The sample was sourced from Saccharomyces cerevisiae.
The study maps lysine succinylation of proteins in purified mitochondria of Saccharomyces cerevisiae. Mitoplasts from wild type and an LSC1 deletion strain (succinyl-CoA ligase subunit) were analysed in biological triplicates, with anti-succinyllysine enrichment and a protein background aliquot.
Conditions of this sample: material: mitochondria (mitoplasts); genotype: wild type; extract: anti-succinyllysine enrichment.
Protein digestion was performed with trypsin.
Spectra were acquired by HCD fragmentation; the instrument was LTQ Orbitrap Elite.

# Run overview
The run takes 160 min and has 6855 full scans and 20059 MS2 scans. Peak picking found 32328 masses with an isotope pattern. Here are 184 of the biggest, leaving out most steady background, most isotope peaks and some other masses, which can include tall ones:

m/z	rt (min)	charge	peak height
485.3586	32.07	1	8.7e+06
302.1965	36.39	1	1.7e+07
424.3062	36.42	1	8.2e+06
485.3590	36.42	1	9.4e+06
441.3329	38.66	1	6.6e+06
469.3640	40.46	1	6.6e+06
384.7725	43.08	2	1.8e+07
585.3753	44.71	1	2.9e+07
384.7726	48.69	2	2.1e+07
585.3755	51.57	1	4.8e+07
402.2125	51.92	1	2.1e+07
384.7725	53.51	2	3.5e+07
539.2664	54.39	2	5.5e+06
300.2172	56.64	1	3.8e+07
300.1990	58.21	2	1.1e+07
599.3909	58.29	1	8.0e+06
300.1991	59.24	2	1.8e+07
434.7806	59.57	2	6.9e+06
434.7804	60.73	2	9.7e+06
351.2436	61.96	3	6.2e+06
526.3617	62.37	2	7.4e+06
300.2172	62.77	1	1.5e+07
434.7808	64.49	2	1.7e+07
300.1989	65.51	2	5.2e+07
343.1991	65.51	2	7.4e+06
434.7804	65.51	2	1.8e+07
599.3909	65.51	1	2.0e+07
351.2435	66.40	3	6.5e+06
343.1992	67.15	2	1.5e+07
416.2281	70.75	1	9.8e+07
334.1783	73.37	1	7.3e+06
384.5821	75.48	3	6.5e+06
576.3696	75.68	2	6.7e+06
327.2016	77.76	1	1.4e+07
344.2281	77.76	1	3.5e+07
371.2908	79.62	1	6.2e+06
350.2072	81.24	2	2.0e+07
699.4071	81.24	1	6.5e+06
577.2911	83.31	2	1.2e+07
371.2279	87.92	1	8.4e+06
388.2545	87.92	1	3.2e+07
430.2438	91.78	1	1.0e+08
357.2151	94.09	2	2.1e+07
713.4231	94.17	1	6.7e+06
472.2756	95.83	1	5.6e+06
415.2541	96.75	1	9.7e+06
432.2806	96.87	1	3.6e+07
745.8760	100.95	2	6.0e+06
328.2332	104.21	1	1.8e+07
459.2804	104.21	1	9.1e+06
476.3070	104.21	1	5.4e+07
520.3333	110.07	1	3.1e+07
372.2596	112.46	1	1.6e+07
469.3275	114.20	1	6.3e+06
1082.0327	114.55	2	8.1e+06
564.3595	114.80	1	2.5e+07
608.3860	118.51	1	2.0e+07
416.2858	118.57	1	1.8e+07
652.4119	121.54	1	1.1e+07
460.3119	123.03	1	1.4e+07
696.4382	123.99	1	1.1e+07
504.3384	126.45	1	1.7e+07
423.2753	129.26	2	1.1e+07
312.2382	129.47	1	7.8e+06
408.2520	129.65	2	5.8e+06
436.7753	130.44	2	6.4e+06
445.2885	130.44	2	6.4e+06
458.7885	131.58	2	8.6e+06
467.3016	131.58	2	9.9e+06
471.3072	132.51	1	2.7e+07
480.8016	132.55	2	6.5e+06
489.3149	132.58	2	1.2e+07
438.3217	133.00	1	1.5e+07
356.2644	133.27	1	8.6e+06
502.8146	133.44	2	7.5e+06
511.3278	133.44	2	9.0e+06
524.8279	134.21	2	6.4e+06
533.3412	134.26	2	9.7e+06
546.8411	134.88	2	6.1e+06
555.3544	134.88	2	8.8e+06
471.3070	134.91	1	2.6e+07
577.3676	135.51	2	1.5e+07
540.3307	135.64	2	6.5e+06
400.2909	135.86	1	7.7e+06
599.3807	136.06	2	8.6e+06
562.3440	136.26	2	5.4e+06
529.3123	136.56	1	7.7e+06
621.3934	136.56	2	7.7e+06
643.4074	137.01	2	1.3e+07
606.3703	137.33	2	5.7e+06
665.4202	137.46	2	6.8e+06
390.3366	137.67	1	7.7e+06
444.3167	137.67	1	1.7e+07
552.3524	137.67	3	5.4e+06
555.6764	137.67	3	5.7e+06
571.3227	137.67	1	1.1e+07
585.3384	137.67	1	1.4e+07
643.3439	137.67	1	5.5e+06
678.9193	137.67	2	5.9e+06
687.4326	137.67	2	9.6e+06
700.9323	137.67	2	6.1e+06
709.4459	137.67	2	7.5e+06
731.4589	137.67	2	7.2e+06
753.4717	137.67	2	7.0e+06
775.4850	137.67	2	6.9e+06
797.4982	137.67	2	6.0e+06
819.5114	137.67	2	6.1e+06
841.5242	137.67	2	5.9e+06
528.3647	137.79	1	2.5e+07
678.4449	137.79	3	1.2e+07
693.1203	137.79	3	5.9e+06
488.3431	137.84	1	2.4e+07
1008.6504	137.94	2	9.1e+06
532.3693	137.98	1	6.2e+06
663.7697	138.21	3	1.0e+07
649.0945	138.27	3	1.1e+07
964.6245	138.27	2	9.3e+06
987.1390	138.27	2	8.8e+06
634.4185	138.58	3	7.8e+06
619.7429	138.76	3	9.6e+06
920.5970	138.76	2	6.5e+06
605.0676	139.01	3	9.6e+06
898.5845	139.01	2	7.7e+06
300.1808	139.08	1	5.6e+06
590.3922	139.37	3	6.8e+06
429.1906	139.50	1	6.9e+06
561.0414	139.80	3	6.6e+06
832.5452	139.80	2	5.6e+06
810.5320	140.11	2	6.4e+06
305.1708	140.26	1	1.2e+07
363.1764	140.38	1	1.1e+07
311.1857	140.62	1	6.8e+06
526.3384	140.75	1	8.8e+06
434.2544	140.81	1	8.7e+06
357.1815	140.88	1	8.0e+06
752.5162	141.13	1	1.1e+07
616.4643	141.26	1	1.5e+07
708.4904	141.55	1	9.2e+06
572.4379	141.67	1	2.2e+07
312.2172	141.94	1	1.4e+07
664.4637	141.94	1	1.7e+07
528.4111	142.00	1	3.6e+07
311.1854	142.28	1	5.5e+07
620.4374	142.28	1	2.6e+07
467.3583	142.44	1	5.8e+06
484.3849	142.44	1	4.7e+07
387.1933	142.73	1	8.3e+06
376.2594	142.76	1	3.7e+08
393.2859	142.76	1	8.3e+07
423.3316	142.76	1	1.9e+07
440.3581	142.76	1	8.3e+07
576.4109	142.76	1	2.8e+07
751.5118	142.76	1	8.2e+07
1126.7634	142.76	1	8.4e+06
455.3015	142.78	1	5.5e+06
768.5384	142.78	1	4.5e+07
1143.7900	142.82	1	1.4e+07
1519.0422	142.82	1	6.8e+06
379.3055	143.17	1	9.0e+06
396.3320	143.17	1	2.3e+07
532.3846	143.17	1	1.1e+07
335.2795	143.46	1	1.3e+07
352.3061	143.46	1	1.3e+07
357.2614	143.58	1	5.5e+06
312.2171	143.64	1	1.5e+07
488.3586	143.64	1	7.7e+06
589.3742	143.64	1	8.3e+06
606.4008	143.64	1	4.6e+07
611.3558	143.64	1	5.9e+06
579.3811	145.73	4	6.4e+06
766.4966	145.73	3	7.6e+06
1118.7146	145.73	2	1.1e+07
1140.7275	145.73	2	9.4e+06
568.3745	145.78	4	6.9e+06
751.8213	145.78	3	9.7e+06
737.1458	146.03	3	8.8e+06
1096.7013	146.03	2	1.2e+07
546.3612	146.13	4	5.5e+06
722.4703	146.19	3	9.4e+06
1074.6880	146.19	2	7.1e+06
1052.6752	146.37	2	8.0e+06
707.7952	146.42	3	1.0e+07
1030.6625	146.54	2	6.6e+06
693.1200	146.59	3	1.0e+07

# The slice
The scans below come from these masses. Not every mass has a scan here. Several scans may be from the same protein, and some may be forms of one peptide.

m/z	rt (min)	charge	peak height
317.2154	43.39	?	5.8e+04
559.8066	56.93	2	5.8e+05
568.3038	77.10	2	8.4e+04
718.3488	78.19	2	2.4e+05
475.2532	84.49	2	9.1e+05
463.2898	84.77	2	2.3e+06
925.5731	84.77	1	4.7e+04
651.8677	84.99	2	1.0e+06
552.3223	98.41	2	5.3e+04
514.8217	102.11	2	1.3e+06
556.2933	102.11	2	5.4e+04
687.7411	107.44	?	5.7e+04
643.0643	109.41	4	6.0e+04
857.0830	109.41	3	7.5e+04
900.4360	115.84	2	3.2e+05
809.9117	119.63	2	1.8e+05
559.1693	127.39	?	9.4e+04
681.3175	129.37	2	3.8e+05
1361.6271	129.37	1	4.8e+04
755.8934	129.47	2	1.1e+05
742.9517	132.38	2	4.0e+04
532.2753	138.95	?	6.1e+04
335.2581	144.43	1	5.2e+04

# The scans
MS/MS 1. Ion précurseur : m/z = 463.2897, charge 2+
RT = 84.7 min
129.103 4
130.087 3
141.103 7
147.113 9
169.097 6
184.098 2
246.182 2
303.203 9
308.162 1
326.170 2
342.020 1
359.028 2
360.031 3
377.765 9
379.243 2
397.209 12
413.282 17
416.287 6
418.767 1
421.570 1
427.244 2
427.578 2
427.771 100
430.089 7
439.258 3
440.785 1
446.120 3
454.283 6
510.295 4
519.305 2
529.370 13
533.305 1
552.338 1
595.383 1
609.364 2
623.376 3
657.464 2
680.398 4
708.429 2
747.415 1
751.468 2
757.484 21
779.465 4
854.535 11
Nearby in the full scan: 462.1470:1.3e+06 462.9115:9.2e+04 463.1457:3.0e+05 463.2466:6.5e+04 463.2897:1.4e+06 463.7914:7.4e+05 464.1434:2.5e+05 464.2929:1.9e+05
Peak identities: {"147.113": "y1+", "246.182": "y2+", "303.203": "y3+", "416.287": "y4+", "529.370": "y5+", "757.484": "y6+", "379.243": "y6++", "854.535": "y7+", "427.771": "y7++", "169.097": "b2+", "397.209": "b3+", "510.295": "b4+", "623.376": "b5+", "680.398": "b6+", "779.465": "b7+", "129.103": "y1-H2O+", "130.087": "y1-NH3+", "141.103": "a2+", "595.383": "a5+", "751.468": "a7+", "454.283": "precursor-H2O++", "326.170": "internal PK[Succinyl]", "439.258": "internal PK[Succinyl]I", "552.338": "internal PK[Succinyl]IL", "609.364": "internal PK[Succinyl]ILG", "708.429": "internal PK[Succinyl]ILGV"}
Candidate peptides:
* APK[Succinyl]ILGVK (99%)
From: Aconitate hydratase, mitochondrial (ACO1, P19414) (or a close relative)

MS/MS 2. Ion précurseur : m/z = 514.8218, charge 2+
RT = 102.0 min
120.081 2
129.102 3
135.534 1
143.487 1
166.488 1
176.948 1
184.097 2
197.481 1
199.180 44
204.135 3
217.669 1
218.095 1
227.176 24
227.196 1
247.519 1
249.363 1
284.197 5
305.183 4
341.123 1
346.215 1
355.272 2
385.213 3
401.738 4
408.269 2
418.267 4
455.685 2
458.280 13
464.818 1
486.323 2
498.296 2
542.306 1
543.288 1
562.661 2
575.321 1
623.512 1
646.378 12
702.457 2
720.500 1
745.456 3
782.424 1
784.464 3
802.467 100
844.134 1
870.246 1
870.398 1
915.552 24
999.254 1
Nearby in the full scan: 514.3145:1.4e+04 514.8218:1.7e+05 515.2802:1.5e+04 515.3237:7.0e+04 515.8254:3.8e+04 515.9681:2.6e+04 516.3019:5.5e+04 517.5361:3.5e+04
Peak identities: {"204.135": "y2+", "305.183": "y3+", "418.267": "y4+", "646.378": "y5+", "802.467": "y7+", "401.738": "y7++", "915.552": "y8+", "458.280": "y8++", "227.176": "b2+", "284.197": "b3+", "129.102": "y1-H2O+", "784.464": "y7-H2O+", "199.180": "a2+", "498.296": "internal LGVK[Succinyl]"}
Candidate peptides:
* ILGVK[Succinyl]LTGK (99%)
From: Aconitate hydratase, mitochondrial (ACO1, P19414) (or a close relative)

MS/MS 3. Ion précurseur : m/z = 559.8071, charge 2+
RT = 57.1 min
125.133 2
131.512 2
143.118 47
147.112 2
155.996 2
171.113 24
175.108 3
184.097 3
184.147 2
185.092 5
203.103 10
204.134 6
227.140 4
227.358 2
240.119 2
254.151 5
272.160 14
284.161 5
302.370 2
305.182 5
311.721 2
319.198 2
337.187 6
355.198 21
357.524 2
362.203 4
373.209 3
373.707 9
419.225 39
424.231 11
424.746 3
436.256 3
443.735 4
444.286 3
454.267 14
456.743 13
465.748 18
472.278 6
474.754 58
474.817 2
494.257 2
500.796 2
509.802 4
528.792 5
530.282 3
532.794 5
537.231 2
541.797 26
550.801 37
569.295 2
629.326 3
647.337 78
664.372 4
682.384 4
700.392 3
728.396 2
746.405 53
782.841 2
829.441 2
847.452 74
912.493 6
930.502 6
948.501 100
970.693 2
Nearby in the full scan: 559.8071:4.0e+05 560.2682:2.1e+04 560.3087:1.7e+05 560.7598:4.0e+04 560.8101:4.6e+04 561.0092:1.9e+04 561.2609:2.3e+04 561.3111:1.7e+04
Peak identities: {"147.112": "y1+", "204.134": "y2+", "305.182": "y3+", "362.203": "y4+", "419.225": "y5+", "647.337": "y6+", "746.405": "y7+", "373.707": "y7++", "847.452": "y8+", "424.231": "y8++", "948.501": "y9+", "474.754": "y9++", "171.113": "b2+", "272.160": "b3+", "373.209": "b4+", "472.278": "b5+", "700.392": "b6+", "629.326": "y6-H2O+", "728.396": "y7-H2O+", "829.441": "y8-H2O+", "465.748": "y9-H2O++", "254.151": "b3-H2O+", "355.198": "b4-H2O+", "454.267": "b5-H2O+", "682.384": "b6-H2O+", "143.118": "a2+", "550.801": "precursor-H2O++", "175.108": "internal TT-CO", "185.092": "internal TT-H2O", "203.103": "internal TT", "530.282": "internal TTVK[Succinyl]"}
Candidate peptides:
* GITTVK[Succinyl]GGTGK (90%)
From: Aconitate hydratase, mitochondrial (ACO1, P19414)

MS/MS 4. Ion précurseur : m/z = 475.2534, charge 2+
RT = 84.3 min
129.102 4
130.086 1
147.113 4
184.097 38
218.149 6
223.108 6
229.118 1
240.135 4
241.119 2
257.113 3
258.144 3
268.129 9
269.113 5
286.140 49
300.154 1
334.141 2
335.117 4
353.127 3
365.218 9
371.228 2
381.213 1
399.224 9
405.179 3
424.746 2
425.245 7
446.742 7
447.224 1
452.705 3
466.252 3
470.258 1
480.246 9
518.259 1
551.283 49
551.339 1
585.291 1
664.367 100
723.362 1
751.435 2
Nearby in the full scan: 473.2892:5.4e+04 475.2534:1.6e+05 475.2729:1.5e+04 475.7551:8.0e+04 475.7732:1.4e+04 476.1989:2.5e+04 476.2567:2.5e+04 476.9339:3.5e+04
Peak identities: {"147.113": "y1+", "218.149": "y2+", "365.218": "y3+", "480.246": "y4+", "551.283": "y5+", "664.367": "y6+", "446.742": "y7++", "286.140": "b2+", "399.224": "b3+", "470.258": "b4+", "585.291": "b5+", "129.102": "y1-H2O+", "130.086": "y1-NH3+", "268.129": "b2-H2O+", "269.113": "b2-NH3+", "381.213": "b3-H2O+", "258.144": "a2+", "371.228": "a3+", "466.252": "precursor-H2O++", "300.154": "internal IAD", "334.141": "internal ADF", "405.179": "internal ADFA", "447.224": "internal IADF"}
Candidate peptides:
* GK[Succinyl]IADFAK (99%)
From: Aconitate hydratase, mitochondrial (ACO1, P19414)

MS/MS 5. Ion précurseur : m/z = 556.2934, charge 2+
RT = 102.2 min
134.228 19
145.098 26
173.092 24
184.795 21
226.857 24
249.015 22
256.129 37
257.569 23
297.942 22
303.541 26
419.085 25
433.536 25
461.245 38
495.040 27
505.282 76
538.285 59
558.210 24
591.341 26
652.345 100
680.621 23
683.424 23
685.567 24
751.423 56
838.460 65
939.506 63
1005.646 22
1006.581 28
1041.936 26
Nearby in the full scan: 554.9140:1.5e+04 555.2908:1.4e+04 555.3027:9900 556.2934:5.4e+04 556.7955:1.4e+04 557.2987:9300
Peak identities: {"505.282": "y4+", "652.345": "y5+", "751.423": "y6+", "838.460": "y7+", "939.506": "y8+", "173.092": "b2+", "461.245": "y8-H2O++", "256.129": "b3-H2O+", "145.098": "a2+"}
Candidate peptides:
* ATTSVFPFNK (99%)
From: Aconitate hydratase, mitochondrial (ACO1, P19414)

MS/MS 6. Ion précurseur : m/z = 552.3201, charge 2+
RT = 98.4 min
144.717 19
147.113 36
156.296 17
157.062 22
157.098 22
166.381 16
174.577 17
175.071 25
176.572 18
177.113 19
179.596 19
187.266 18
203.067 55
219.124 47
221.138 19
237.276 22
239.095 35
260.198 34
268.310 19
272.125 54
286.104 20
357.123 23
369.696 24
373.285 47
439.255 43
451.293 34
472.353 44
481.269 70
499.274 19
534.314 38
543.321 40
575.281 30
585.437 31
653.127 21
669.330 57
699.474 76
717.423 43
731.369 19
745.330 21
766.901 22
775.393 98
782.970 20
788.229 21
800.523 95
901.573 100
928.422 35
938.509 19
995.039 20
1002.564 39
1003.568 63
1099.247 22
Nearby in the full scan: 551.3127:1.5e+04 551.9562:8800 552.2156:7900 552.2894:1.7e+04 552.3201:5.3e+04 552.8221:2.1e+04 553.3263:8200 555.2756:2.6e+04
Peak identities: {"147.113": "y1+", "260.198": "y2+", "373.285": "y3+", "472.353": "y4+", "585.437": "y5+", "699.474": "y6+", "800.523": "y7+", "901.573": "y8+", "451.293": "y8++", "203.067": "b2+", "731.369": "b7+", "286.104": "b3-H2O+", "175.071": "a2+", "543.321": "precursor-H2O++"}
Candidate peptides:
* SDTTNLVILK (99%)
From: Small ribosomal subunit protein mS47 (EHD3, P28817)

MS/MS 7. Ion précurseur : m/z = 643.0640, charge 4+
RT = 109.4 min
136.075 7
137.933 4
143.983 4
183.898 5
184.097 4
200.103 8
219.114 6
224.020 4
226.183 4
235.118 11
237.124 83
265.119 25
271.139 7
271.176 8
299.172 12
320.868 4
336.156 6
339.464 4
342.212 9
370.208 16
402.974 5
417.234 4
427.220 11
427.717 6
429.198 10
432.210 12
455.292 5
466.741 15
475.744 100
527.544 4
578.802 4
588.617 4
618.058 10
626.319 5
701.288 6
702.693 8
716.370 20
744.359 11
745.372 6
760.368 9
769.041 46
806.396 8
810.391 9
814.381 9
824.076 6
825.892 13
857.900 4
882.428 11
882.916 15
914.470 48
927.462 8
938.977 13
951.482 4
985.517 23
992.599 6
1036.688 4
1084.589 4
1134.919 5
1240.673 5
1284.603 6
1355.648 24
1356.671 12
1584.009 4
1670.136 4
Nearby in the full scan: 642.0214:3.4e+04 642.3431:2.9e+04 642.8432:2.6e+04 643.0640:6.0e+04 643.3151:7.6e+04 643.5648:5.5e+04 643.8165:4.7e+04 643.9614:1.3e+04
Peak identities: {"716.370": "y6+", "427.220": "y7++", "475.744": "y8++", "744.359": "y13++", "825.892": "y14++", "882.428": "y15++", "588.617": "y15+++", "938.977": "y16++", "626.319": "y16+++", "745.372": "y18+++", "769.041": "y19+++", "265.119": "b2+", "336.156": "b3+", "806.396": "b6+", "810.391": "b13++", "466.741": "y8-H2O++", "237.124": "a2+", "235.118": "internal PH", "429.198": "internal AEK[Succinyl]", "136.075": "imm Y"}
Candidate peptides:
* TYAEK[Succinyl]ILYGHLDDPHGQDIQR (40%)
From: Aconitate hydratase, mitochondrial (ACO1, P19414), if the peptide is right

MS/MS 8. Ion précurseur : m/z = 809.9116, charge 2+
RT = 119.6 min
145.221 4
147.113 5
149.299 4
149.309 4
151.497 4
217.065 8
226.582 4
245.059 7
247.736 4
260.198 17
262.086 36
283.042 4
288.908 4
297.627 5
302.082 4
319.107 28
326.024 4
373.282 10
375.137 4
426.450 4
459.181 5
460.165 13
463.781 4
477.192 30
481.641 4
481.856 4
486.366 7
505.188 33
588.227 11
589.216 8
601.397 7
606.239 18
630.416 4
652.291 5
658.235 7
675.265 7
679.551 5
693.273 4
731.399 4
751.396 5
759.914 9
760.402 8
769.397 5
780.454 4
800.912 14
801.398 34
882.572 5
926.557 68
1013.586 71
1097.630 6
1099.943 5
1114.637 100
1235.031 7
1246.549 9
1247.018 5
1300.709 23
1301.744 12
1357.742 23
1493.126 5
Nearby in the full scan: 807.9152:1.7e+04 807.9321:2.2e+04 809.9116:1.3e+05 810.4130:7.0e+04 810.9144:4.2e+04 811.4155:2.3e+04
Peak identities: {"147.113": "y1+", "260.198": "y2+", "373.282": "y3+", "486.366": "y4+", "601.397": "y5+", "926.557": "y7+", "463.781": "y7++", "1013.586": "y8+", "1114.637": "y9+", "1300.709": "y10+", "1357.742": "y11+", "262.086": "b2+", "319.107": "b3+", "505.188": "b4+", "606.239": "b5+", "693.273": "b6+", "1246.549": "b10+", "245.059": "b2-NH3+", "302.082": "b3-NH3+", "588.227": "b5-H2O+", "589.216": "b5-NH3+", "675.265": "b6-H2O+", "477.192": "a4+", "800.912": "precursor-H2O++", "801.398": "precursor-NH3++", "780.454": "internal PK[Succinyl]DIIL"}
Candidate peptides:
* M[Oxidation]NGWTSPK[Succinyl]DIILK (99%)
From: Aconitate hydratase, mitochondrial (ACO1, P19414)

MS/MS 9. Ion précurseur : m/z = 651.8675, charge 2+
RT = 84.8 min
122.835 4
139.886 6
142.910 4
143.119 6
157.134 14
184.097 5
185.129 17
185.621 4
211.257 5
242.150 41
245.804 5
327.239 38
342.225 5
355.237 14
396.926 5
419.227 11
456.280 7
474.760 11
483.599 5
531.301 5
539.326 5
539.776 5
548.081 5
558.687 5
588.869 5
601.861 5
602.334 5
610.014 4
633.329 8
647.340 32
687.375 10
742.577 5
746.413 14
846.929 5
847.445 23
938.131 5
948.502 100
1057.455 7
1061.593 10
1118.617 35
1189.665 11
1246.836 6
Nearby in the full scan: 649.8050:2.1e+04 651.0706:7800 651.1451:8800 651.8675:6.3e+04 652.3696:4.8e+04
Against scan 3, the neutral mass is about 184.12 Da heavier. The peaks in common include scan 3's y5+, y6+, y7+, y8+, y9+ and y9++. Shifted by that mass: that scan's b2+ to 355.237 (b4+ here), b3+ to 456.280 (b5+ here).
Peak identities: {"419.227": "y5+", "647.340": "y6+", "746.413": "y7+", "847.445": "y8+", "948.502": "y9+", "474.760": "y9++", "1061.593": "y10+", "531.301": "y10++", "1118.617": "y11+", "1189.665": "y12+", "185.129": "b2+", "242.150": "b3+", "355.237": "b4+", "456.280": "b5+", "539.326": "b6-H2O+", "157.134": "a2+", "327.239": "a4+"}
Candidate peptides:
* LAGITTVK[Succinyl]GGTGK (95%)
From: Aconitate hydratase, mitochondrial (ACO1, P19414)

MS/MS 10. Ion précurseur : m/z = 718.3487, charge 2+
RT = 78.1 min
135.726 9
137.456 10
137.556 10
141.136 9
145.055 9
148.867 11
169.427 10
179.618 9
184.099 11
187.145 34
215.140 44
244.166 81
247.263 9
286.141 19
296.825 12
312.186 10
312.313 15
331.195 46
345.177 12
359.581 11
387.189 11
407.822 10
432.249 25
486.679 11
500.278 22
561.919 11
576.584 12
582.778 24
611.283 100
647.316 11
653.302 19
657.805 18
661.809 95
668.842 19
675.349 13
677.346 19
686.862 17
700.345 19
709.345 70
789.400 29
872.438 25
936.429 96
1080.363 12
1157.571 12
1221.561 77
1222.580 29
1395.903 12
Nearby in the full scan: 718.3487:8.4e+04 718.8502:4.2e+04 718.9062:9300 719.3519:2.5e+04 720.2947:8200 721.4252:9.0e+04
Peak identities: {"244.166": "y2+", "331.195": "y3+", "432.249": "y4+", "675.349": "y6+", "789.400": "y7+", "936.429": "y8+", "582.778": "y9++", "1221.561": "y10+", "611.283": "y10++", "661.809": "y11++", "215.140": "b2+", "500.278": "b4+", "647.316": "b5+", "1157.571": "y10-CH4SO+", "653.302": "y11-NH3++", "187.145": "a2+", "709.345": "precursor-H2O++", "286.141": "internal GK[Succinyl]", "387.189": "internal TGK[Succinyl]"}
Candidate peptides:
* LTGK[Succinyl]M[Oxidation]NGWTSPK (99%)
From: Aconitate hydratase, mitochondrial (ACO1, P19414)

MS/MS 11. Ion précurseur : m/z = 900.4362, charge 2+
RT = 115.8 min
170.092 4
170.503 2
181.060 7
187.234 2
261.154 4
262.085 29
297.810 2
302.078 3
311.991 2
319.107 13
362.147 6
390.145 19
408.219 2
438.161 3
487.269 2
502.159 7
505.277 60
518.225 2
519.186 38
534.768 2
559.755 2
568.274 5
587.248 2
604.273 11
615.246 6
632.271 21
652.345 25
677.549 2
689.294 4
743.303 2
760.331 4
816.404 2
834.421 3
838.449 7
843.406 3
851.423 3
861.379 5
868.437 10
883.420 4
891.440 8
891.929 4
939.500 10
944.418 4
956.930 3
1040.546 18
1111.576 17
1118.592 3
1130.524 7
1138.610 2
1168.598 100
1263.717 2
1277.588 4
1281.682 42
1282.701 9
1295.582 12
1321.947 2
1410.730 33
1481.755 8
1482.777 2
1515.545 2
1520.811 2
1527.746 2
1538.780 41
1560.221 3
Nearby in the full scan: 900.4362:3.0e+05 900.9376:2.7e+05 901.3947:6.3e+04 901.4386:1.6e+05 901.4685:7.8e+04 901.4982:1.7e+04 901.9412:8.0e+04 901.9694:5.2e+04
Relative to scan 5, the neutral mass is about 688.29 Da heavier. Shared peaks include scan 5's y4+, y5+, y7+ and y8+. Moved by the same mass: scan 5's b2+ to 861.379 (b9+ here).
Peak identities: {"261.154": "y2+", "408.219": "y3+", "505.277": "y4+", "652.345": "y5+", "838.449": "y7+", "939.500": "y8+", "1040.546": "y9+", "1111.576": "y10+", "1168.598": "y11+", "1281.682": "y12+", "1410.730": "y13+", "1481.755": "y14+", "1538.780": "y15+", "843.406": "y16++", "262.085": "b2+", "319.107": "b3+", "390.145": "b4+", "519.186": "b5+", "632.271": "b6+", "689.294": "b7+", "760.331": "b8+", "861.379": "b9+", "1295.582": "b13+", "487.269": "y4-H2O+", "834.421": "y16-H2O++", "302.078": "b3-NH3+", "502.159": "b5-NH3+", "568.274": "b6-CH4SO+", "615.246": "b6-NH3+", "743.303": "b8-NH3+", "944.418": "b10-H2O+", "1130.524": "b12-H2O+", "1277.588": "b13-H2O+", "362.147": "a4+", "604.273": "a6+", "868.437": "precursor-CH4SO++", "891.440": "precursor-H2O++", "891.929": "precursor-NH3++"}
Candidate peptides:
* NM[Oxidation]GAEIGATTSVFPFNK (99%)
From: Aconitate hydratase, mitochondrial (ACO1, P19414)

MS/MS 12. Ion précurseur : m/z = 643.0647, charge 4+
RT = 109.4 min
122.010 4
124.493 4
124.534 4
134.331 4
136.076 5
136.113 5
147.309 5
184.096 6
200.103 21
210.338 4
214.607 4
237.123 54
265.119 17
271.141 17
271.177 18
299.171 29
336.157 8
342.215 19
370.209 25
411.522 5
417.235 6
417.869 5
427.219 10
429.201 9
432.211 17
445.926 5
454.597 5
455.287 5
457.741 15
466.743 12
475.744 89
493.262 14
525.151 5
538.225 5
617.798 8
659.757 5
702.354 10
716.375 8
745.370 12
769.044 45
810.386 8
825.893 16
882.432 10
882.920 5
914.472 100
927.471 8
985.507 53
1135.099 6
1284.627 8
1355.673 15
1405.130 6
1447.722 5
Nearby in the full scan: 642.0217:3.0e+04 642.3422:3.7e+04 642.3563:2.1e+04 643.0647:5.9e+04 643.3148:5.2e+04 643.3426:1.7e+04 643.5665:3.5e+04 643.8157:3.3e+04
Peak identities: {"716.375": "y6+", "427.219": "y7++", "475.744": "y8++", "825.893": "y14++", "882.432": "y15++", "702.354": "y17+++", "745.370": "y18+++", "769.044": "y19+++", "265.119": "b2+", "336.157": "b3+", "810.386": "b13++", "466.743": "y8-H2O++", "237.123": "a2+", "429.201": "internal AEK[Succinyl]", "455.287": "internal K[Succinyl]IL", "136.076": "imm Y"}
Candidate peptides:
* TYAEK[Succinyl]ILYGHLDDPHGQDIQR (40%)
From: Aconitate hydratase, mitochondrial (ACO1, P19414), if the peptide is right

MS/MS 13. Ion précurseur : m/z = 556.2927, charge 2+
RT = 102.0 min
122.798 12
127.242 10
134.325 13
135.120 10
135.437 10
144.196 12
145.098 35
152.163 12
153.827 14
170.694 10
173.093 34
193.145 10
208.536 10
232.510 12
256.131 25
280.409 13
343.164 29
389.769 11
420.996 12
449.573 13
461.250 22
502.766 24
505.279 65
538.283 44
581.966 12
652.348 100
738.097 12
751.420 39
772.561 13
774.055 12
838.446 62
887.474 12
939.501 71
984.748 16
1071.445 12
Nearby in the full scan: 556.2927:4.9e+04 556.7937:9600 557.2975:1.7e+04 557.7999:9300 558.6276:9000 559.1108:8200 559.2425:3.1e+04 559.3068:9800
Same precursor as scan 5 and at about the same time. The peaks in common include scan 5's b2+, y4+, y5+, y6+, y7+ and y8+.
Peak identities: {"505.279": "y4+", "652.348": "y5+", "751.420": "y6+", "838.446": "y7+", "939.501": "y8+", "173.093": "b2+", "461.250": "y8-H2O++", "256.131": "b3-H2O+", "343.164": "b4-H2O+", "145.098": "a2+"}
Candidate peptides:
* ATTSVFPFNK (99%)
From: Aconitate hydratase, mitochondrial (ACO1, P19414)

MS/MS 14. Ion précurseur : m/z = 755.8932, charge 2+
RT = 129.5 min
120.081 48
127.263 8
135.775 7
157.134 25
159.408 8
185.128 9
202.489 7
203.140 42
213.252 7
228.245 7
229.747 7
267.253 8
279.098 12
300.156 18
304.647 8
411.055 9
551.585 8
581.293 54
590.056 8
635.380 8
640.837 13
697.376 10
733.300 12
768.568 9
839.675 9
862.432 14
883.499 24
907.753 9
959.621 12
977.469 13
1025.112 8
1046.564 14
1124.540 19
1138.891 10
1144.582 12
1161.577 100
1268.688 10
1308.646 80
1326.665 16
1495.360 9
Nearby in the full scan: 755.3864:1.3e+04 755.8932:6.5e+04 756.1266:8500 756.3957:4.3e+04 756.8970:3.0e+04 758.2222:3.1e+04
Peak identities: {"203.140": "y2+", "1326.665": "y11+", "185.128": "b2+", "300.156": "b3+", "883.499": "b8+", "1046.564": "b9+", "1161.577": "b10+", "581.293": "b10++", "1308.646": "b11+", "157.134": "a2+", "279.098": "internal YD", "120.081": "imm F"}
Candidate peptides:
* AIDLNKEVYDFLA (99%)
From: Aconitate hydratase, mitochondrial (ACO1, P19414)

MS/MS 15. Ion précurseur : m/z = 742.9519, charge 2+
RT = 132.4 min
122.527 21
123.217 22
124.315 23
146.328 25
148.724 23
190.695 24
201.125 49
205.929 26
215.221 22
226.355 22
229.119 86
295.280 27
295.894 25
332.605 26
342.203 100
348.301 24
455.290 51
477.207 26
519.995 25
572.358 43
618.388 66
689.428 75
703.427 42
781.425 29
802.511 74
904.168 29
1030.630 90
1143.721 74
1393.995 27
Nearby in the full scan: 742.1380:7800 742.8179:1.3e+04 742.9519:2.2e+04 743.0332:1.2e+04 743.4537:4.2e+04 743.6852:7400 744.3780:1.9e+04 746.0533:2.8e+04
Peak identities: {"618.388": "y6+", "689.428": "y7+", "802.511": "y8+", "1030.630": "y9+", "1143.721": "y10+", "572.358": "y10++", "229.119": "b2+", "342.203": "b3+", "455.290": "b4+", "201.125": "a2+"}
Candidate peptides:
* DIILK[Succinyl]LAGITTVK (99%)
From: Aconitate hydratase, mitochondrial (ACO1, P19414)

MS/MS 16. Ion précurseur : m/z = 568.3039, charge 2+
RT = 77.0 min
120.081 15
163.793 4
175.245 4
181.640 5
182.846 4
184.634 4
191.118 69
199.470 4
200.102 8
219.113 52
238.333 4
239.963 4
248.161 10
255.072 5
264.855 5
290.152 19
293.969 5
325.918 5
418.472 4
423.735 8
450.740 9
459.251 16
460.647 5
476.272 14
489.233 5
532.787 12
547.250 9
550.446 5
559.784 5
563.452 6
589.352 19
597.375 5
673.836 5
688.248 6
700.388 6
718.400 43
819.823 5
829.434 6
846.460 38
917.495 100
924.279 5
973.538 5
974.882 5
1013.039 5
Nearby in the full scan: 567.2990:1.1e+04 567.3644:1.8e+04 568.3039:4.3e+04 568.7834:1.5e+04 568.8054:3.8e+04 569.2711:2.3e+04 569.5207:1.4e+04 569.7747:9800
Peak identities: {"476.272": "y3+", "589.352": "y4+", "718.400": "y5+", "846.460": "y6+", "423.735": "y6++", "917.495": "y7+", "459.251": "y7++", "532.787": "y8++", "219.113": "b2+", "290.152": "b3+", "547.250": "b5+", "700.388": "y5-H2O+", "829.434": "y6-NH3+", "450.740": "y7-NH3++", "191.118": "a2+", "559.784": "precursor-NH3++", "200.102": "internal AQ", "120.081": "imm F"}
Candidate peptides:
* AFAQEIKTK[Succinyl] (55%)
* AFAQEIK[Succinyl]TK (45%)
Too few site-determining ions to place the modification firmly.
From: Small ribosomal subunit protein mS47 (EHD3, P28817)

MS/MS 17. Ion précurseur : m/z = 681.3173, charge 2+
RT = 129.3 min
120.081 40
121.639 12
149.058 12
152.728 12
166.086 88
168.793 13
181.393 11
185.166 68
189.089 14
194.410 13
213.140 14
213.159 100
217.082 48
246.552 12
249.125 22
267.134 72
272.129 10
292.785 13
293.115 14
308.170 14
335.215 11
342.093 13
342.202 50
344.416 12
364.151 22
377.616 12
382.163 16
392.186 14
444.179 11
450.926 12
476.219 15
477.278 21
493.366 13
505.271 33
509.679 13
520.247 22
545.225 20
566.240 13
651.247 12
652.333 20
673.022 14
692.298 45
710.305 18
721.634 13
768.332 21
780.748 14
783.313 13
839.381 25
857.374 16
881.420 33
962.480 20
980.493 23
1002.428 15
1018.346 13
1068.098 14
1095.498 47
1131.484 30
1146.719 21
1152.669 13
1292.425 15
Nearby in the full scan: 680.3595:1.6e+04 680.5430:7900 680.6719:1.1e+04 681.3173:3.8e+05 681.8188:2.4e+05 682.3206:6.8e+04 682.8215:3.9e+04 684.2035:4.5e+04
Peak identities: {"166.086": "y1+", "267.134": "y2+", "382.163": "y3+", "710.305": "y7+", "857.374": "y8+", "213.159": "b2+", "342.202": "b3+", "505.271": "b4+", "652.333": "b5+", "881.420": "b8+", "1095.498": "b10+", "249.125": "y2-H2O+", "364.151": "y3-H2O+", "520.247": "y5-H2O+", "692.298": "y7-H2O+", "1002.428": "y9-H2O+", "1131.484": "y10-H2O+", "962.480": "b9-H2O+", "185.166": "a2+", "189.089": "internal DT-CO", "217.082": "internal DT", "293.115": "internal EY", "120.081": "imm F"}
Candidate peptides:
* IVEYFGDGVDTF (99%)
From: Aconitate hydratase, mitochondrial (ACO1, P19414)

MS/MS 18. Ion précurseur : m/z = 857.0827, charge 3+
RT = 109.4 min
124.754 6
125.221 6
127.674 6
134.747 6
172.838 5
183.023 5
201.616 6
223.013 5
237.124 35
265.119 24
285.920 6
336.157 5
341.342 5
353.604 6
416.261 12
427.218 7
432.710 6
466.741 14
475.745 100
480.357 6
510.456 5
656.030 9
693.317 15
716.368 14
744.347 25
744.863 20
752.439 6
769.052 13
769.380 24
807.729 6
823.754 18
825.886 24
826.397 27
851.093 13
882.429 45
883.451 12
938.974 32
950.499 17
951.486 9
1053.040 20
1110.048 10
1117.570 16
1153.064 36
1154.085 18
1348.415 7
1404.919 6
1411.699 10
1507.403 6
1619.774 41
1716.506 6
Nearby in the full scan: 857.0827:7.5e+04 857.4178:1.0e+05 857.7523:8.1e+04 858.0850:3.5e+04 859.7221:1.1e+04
Peak identities: {"416.261": "y3+", "716.368": "y6+", "427.218": "y7++", "950.499": "y8+", "475.745": "y8++", "744.347": "y13++", "825.886": "y14++", "882.429": "y15++", "938.974": "y16++", "1053.040": "y17++", "1153.064": "y19++", "769.052": "y19+++", "265.119": "b2+", "336.157": "b3+", "693.317": "b5+", "1619.774": "b13+", "466.741": "y8-H2O++", "237.124": "a2+", "851.093": "precursor-H2O+++"}
Candidate peptides:
* TYAEK[Succinyl]ILYGHLDDPHGQDIQR (90%)
From: Aconitate hydratase, mitochondrial (ACO1, P19414)

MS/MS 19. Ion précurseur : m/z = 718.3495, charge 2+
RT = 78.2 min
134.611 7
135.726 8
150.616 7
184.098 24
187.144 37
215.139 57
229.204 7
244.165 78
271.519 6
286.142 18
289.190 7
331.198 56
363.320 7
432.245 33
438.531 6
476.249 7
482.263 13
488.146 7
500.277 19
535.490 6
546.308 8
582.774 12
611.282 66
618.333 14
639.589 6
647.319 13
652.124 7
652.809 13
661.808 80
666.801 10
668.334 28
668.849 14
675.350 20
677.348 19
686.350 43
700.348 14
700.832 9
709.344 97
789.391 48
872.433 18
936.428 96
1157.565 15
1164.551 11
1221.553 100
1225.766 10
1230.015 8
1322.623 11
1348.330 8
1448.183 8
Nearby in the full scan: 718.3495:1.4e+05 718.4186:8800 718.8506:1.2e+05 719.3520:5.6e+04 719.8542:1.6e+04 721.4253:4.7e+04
Same precursor as scan 10 and at about the same time. Recurring here: scan 10's y4+, y6+, y7+, y8+, y9++, y10+, y10++ and y11++.
Peak identities: {"244.165": "y2+", "331.198": "y3+", "432.245": "y4+", "618.333": "y5+", "675.350": "y6+", "789.391": "y7+", "936.428": "y8+", "1164.551": "y9+", "582.774": "y9++", "1221.553": "y10+", "611.282": "y10++", "1322.623": "y11+", "661.808": "y11++", "215.139": "b2+", "500.277": "b4+", "647.319": "b5+", "872.433": "y8-CH4SO+", "1157.565": "y10-CH4SO+", "652.809": "y11-H2O++", "482.263": "b4-H2O+", "187.144": "a2+", "686.350": "precursor-CH4SO++", "709.344": "precursor-H2O++", "286.142": "internal GK[Succinyl]"}
Candidate peptides:
* LTGK[Succinyl]M[Oxidation]NGWTSPK (99%)
From: Aconitate hydratase, mitochondrial (ACO1, P19414)

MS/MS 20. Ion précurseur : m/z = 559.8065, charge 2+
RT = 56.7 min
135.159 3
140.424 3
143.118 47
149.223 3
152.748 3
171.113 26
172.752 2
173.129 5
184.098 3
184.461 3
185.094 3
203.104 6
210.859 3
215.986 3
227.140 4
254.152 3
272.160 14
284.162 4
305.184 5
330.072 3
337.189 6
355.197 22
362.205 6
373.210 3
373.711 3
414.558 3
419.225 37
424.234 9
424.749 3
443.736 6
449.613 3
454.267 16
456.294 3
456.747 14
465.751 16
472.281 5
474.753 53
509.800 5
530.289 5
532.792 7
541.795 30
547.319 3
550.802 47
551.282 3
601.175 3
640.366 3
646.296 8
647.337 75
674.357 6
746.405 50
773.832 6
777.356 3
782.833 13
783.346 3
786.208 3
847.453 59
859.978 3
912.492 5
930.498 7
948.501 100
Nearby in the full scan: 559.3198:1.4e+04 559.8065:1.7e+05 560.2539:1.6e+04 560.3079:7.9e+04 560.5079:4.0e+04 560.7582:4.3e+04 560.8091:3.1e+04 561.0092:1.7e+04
Same precursor as scan 3 and at about the same time. Recurring here: that scan's y5+, y6+, y7+, y7++, y8+, y8++, y9+ and y9++.
Peak identities: {"305.184": "y3+", "362.205": "y4+", "419.225": "y5+", "647.337": "y6+", "746.405": "y7+", "373.711": "y7++", "847.453": "y8+", "424.234": "y8++", "948.501": "y9+", "474.753": "y9++", "171.113": "b2+", "272.160": "b3+", "373.210": "b4+", "472.281": "b5+", "930.498": "y9-H2O+", "465.751": "y9-H2O++", "254.152": "b3-H2O+", "355.197": "b4-H2O+", "454.267": "b5-H2O+", "143.118": "a2+", "550.802": "precursor-H2O++", "185.094": "internal TT-H2O", "203.104": "internal TT"}
Candidate peptides:
* GITTVK[Succinyl]GGTGK (90%)
From: Aconitate hydratase, mitochondrial (ACO1, P19414)

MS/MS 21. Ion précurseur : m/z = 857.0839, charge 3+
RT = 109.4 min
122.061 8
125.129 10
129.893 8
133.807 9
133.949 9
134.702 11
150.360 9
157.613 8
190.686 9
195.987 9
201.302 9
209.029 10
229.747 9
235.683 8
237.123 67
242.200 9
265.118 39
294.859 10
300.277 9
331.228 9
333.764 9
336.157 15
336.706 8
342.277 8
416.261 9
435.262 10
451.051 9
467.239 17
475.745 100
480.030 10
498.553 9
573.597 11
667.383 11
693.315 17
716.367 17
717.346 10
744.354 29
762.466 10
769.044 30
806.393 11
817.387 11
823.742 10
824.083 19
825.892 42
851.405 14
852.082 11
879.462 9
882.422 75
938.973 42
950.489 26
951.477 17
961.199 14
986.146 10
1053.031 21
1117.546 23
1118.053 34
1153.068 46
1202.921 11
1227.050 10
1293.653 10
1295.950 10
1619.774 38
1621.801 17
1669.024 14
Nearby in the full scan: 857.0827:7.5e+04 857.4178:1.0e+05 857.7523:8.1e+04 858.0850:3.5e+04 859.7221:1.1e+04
The same precursor as scan 18 and at about the same time. Shared peaks include scan 18's y8++, y13++, y14++, y15++, y16++, y17++, y19++ and y19+++.
Peak identities: {"416.261": "y3+", "716.367": "y6+", "950.489": "y8+", "475.745": "y8++", "744.354": "y13++", "825.892": "y14++", "882.422": "y15++", "938.973": "y16++", "1053.031": "y17++", "1117.546": "y18++", "1153.068": "y19++", "769.044": "y19+++", "265.118": "b2+", "336.157": "b3+", "693.315": "b5+", "806.393": "b6+", "1619.774": "b13+", "467.239": "y8-NH3++", "817.387": "y14-NH3++", "237.123": "a2+", "851.405": "precursor-NH3+++", "1118.053": "y18++ 13C"}
Candidate peptides:
* TYAEK[Succinyl]ILYGHLDDPHGQDIQR (90%)
From: Aconitate hydratase, mitochondrial (ACO1, P19414)

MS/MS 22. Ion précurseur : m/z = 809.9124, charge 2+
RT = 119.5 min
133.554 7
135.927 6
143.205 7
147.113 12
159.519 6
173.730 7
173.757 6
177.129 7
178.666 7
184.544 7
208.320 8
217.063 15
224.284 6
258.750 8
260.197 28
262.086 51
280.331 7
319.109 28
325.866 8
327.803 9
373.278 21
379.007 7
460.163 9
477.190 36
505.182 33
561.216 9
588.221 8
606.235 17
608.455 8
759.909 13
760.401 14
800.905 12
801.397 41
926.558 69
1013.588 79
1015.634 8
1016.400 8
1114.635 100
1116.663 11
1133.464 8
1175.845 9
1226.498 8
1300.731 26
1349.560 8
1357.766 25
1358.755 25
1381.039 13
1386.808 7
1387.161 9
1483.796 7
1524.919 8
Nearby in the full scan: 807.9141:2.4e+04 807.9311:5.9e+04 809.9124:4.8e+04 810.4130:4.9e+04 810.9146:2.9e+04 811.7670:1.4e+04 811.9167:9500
Same precursor as scan 8 and at about the same time. Recurring here: that scan's b4+, b5+, y1+, y2+, y3+, y7+, y8+ and y9+.
Peak identities: {"147.113": "y1+", "260.197": "y2+", "373.278": "y3+", "926.558": "y7+", "1013.588": "y8+", "1114.635": "y9+", "262.086": "b2+", "319.109": "b3+", "505.182": "b4+", "606.235": "b5+", "1133.464": "b9+", "588.221": "b5-H2O+", "477.190": "a4+", "800.905": "precursor-H2O++", "801.397": "precursor-NH3++"}
Candidate peptides:
* M[Oxidation]NGWTSPK[Succinyl]DIILK (99%)
From: Aconitate hydratase, mitochondrial (ACO1, P19414)

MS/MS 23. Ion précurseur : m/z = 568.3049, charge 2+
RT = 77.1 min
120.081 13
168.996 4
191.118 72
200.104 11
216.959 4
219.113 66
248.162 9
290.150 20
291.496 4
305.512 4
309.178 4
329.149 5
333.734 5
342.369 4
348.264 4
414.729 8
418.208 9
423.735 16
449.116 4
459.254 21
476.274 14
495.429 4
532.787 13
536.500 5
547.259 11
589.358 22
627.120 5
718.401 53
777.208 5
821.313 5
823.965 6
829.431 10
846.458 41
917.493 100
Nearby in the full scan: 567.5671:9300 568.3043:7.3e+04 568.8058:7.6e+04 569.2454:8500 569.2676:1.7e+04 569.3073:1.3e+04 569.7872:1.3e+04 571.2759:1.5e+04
Peak identities: {"248.162": "y2+", "476.274": "y3+", "589.358": "y4+", "718.401": "y5+", "846.458": "y6+", "423.735": "y6++", "917.493": "y7+", "459.254": "y7++", "532.787": "y8++", "219.113": "b2+", "290.150": "b3+", "418.208": "b4+", "547.259": "b5+", "829.431": "y6-NH3+", "414.729": "y6-H2O++", "191.118": "a2+", "200.104": "internal AQ", "329.149": "internal AQE", "120.081": "imm F"}
Candidate peptides:
* AFAQEIK[Succinyl]TK (55%)
* AFAQEIKTK[Succinyl] (45%)
Too few site-determining ions to place the modification firmly.
From: Small ribosomal subunit protein mS47 (EHD3, P28817)

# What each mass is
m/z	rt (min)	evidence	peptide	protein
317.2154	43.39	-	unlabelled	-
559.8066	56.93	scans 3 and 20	GITTVK[Succinyl]GGTGK	ACO1
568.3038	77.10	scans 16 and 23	AFAQEIK[Succinyl]TK (site uncertain)	EHD3
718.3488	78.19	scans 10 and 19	LTGK[Succinyl]M[Oxidation]NGWTSPK	ACO1
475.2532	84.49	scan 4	GK[Succinyl]IADFAK	ACO1
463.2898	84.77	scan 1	APK[Succinyl]ILGVK	ACO1 (or a close relative)
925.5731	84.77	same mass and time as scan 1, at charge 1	APK[Succinyl]ILGVK	ACO1 (or a close relative)
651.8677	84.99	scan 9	LAGITTVK[Succinyl]GGTGK	ACO1
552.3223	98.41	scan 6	SDTTNLVILK	EHD3
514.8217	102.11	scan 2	ILGVK[Succinyl]LTGK	ACO1 (or a close relative)
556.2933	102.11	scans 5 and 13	ATTSVFPFNK	ACO1
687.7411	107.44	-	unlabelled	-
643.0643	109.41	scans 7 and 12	TYAEK[Succinyl]ILYGHLDDPHGQDIQR (only a guess)	ACO1, if the peptide is right
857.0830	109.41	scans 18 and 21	TYAEK[Succinyl]ILYGHLDDPHGQDIQR	ACO1
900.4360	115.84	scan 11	NM[Oxidation]GAEIGATTSVFPFNK	ACO1
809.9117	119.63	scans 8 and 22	M[Oxidation]NGWTSPK[Succinyl]DIILK	ACO1
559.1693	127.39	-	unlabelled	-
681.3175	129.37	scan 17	IVEYFGDGVDTF	ACO1
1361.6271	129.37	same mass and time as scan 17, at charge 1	IVEYFGDGVDTF	ACO1
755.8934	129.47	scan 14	AIDLNKEVYDFLA	ACO1
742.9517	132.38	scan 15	DIILK[Succinyl]LAGITTVK	ACO1
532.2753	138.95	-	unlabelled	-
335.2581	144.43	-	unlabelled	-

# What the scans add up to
- Scans 1, 2, 3, 4, 5, 8, 9, 10, 11, 13, 14, 15, 17, 18, 19, 20, 21 and 22: 13 peptides of Aconitate hydratase, mitochondrial (ACO1, P19414). These scans cover residues 60-80, 139-151, 222-271, 281-297 and 309-316 of its 778 residues. 2 of the peptides could also come from a close relative. Scans 7 and 12 may belong here too.
- Scans 6, 16 and 23: 2 peptides of Small ribosomal subunit protein mS47 (EHD3, P28817). These scans cover residues 79-88 and 315-323 of its 500 residues.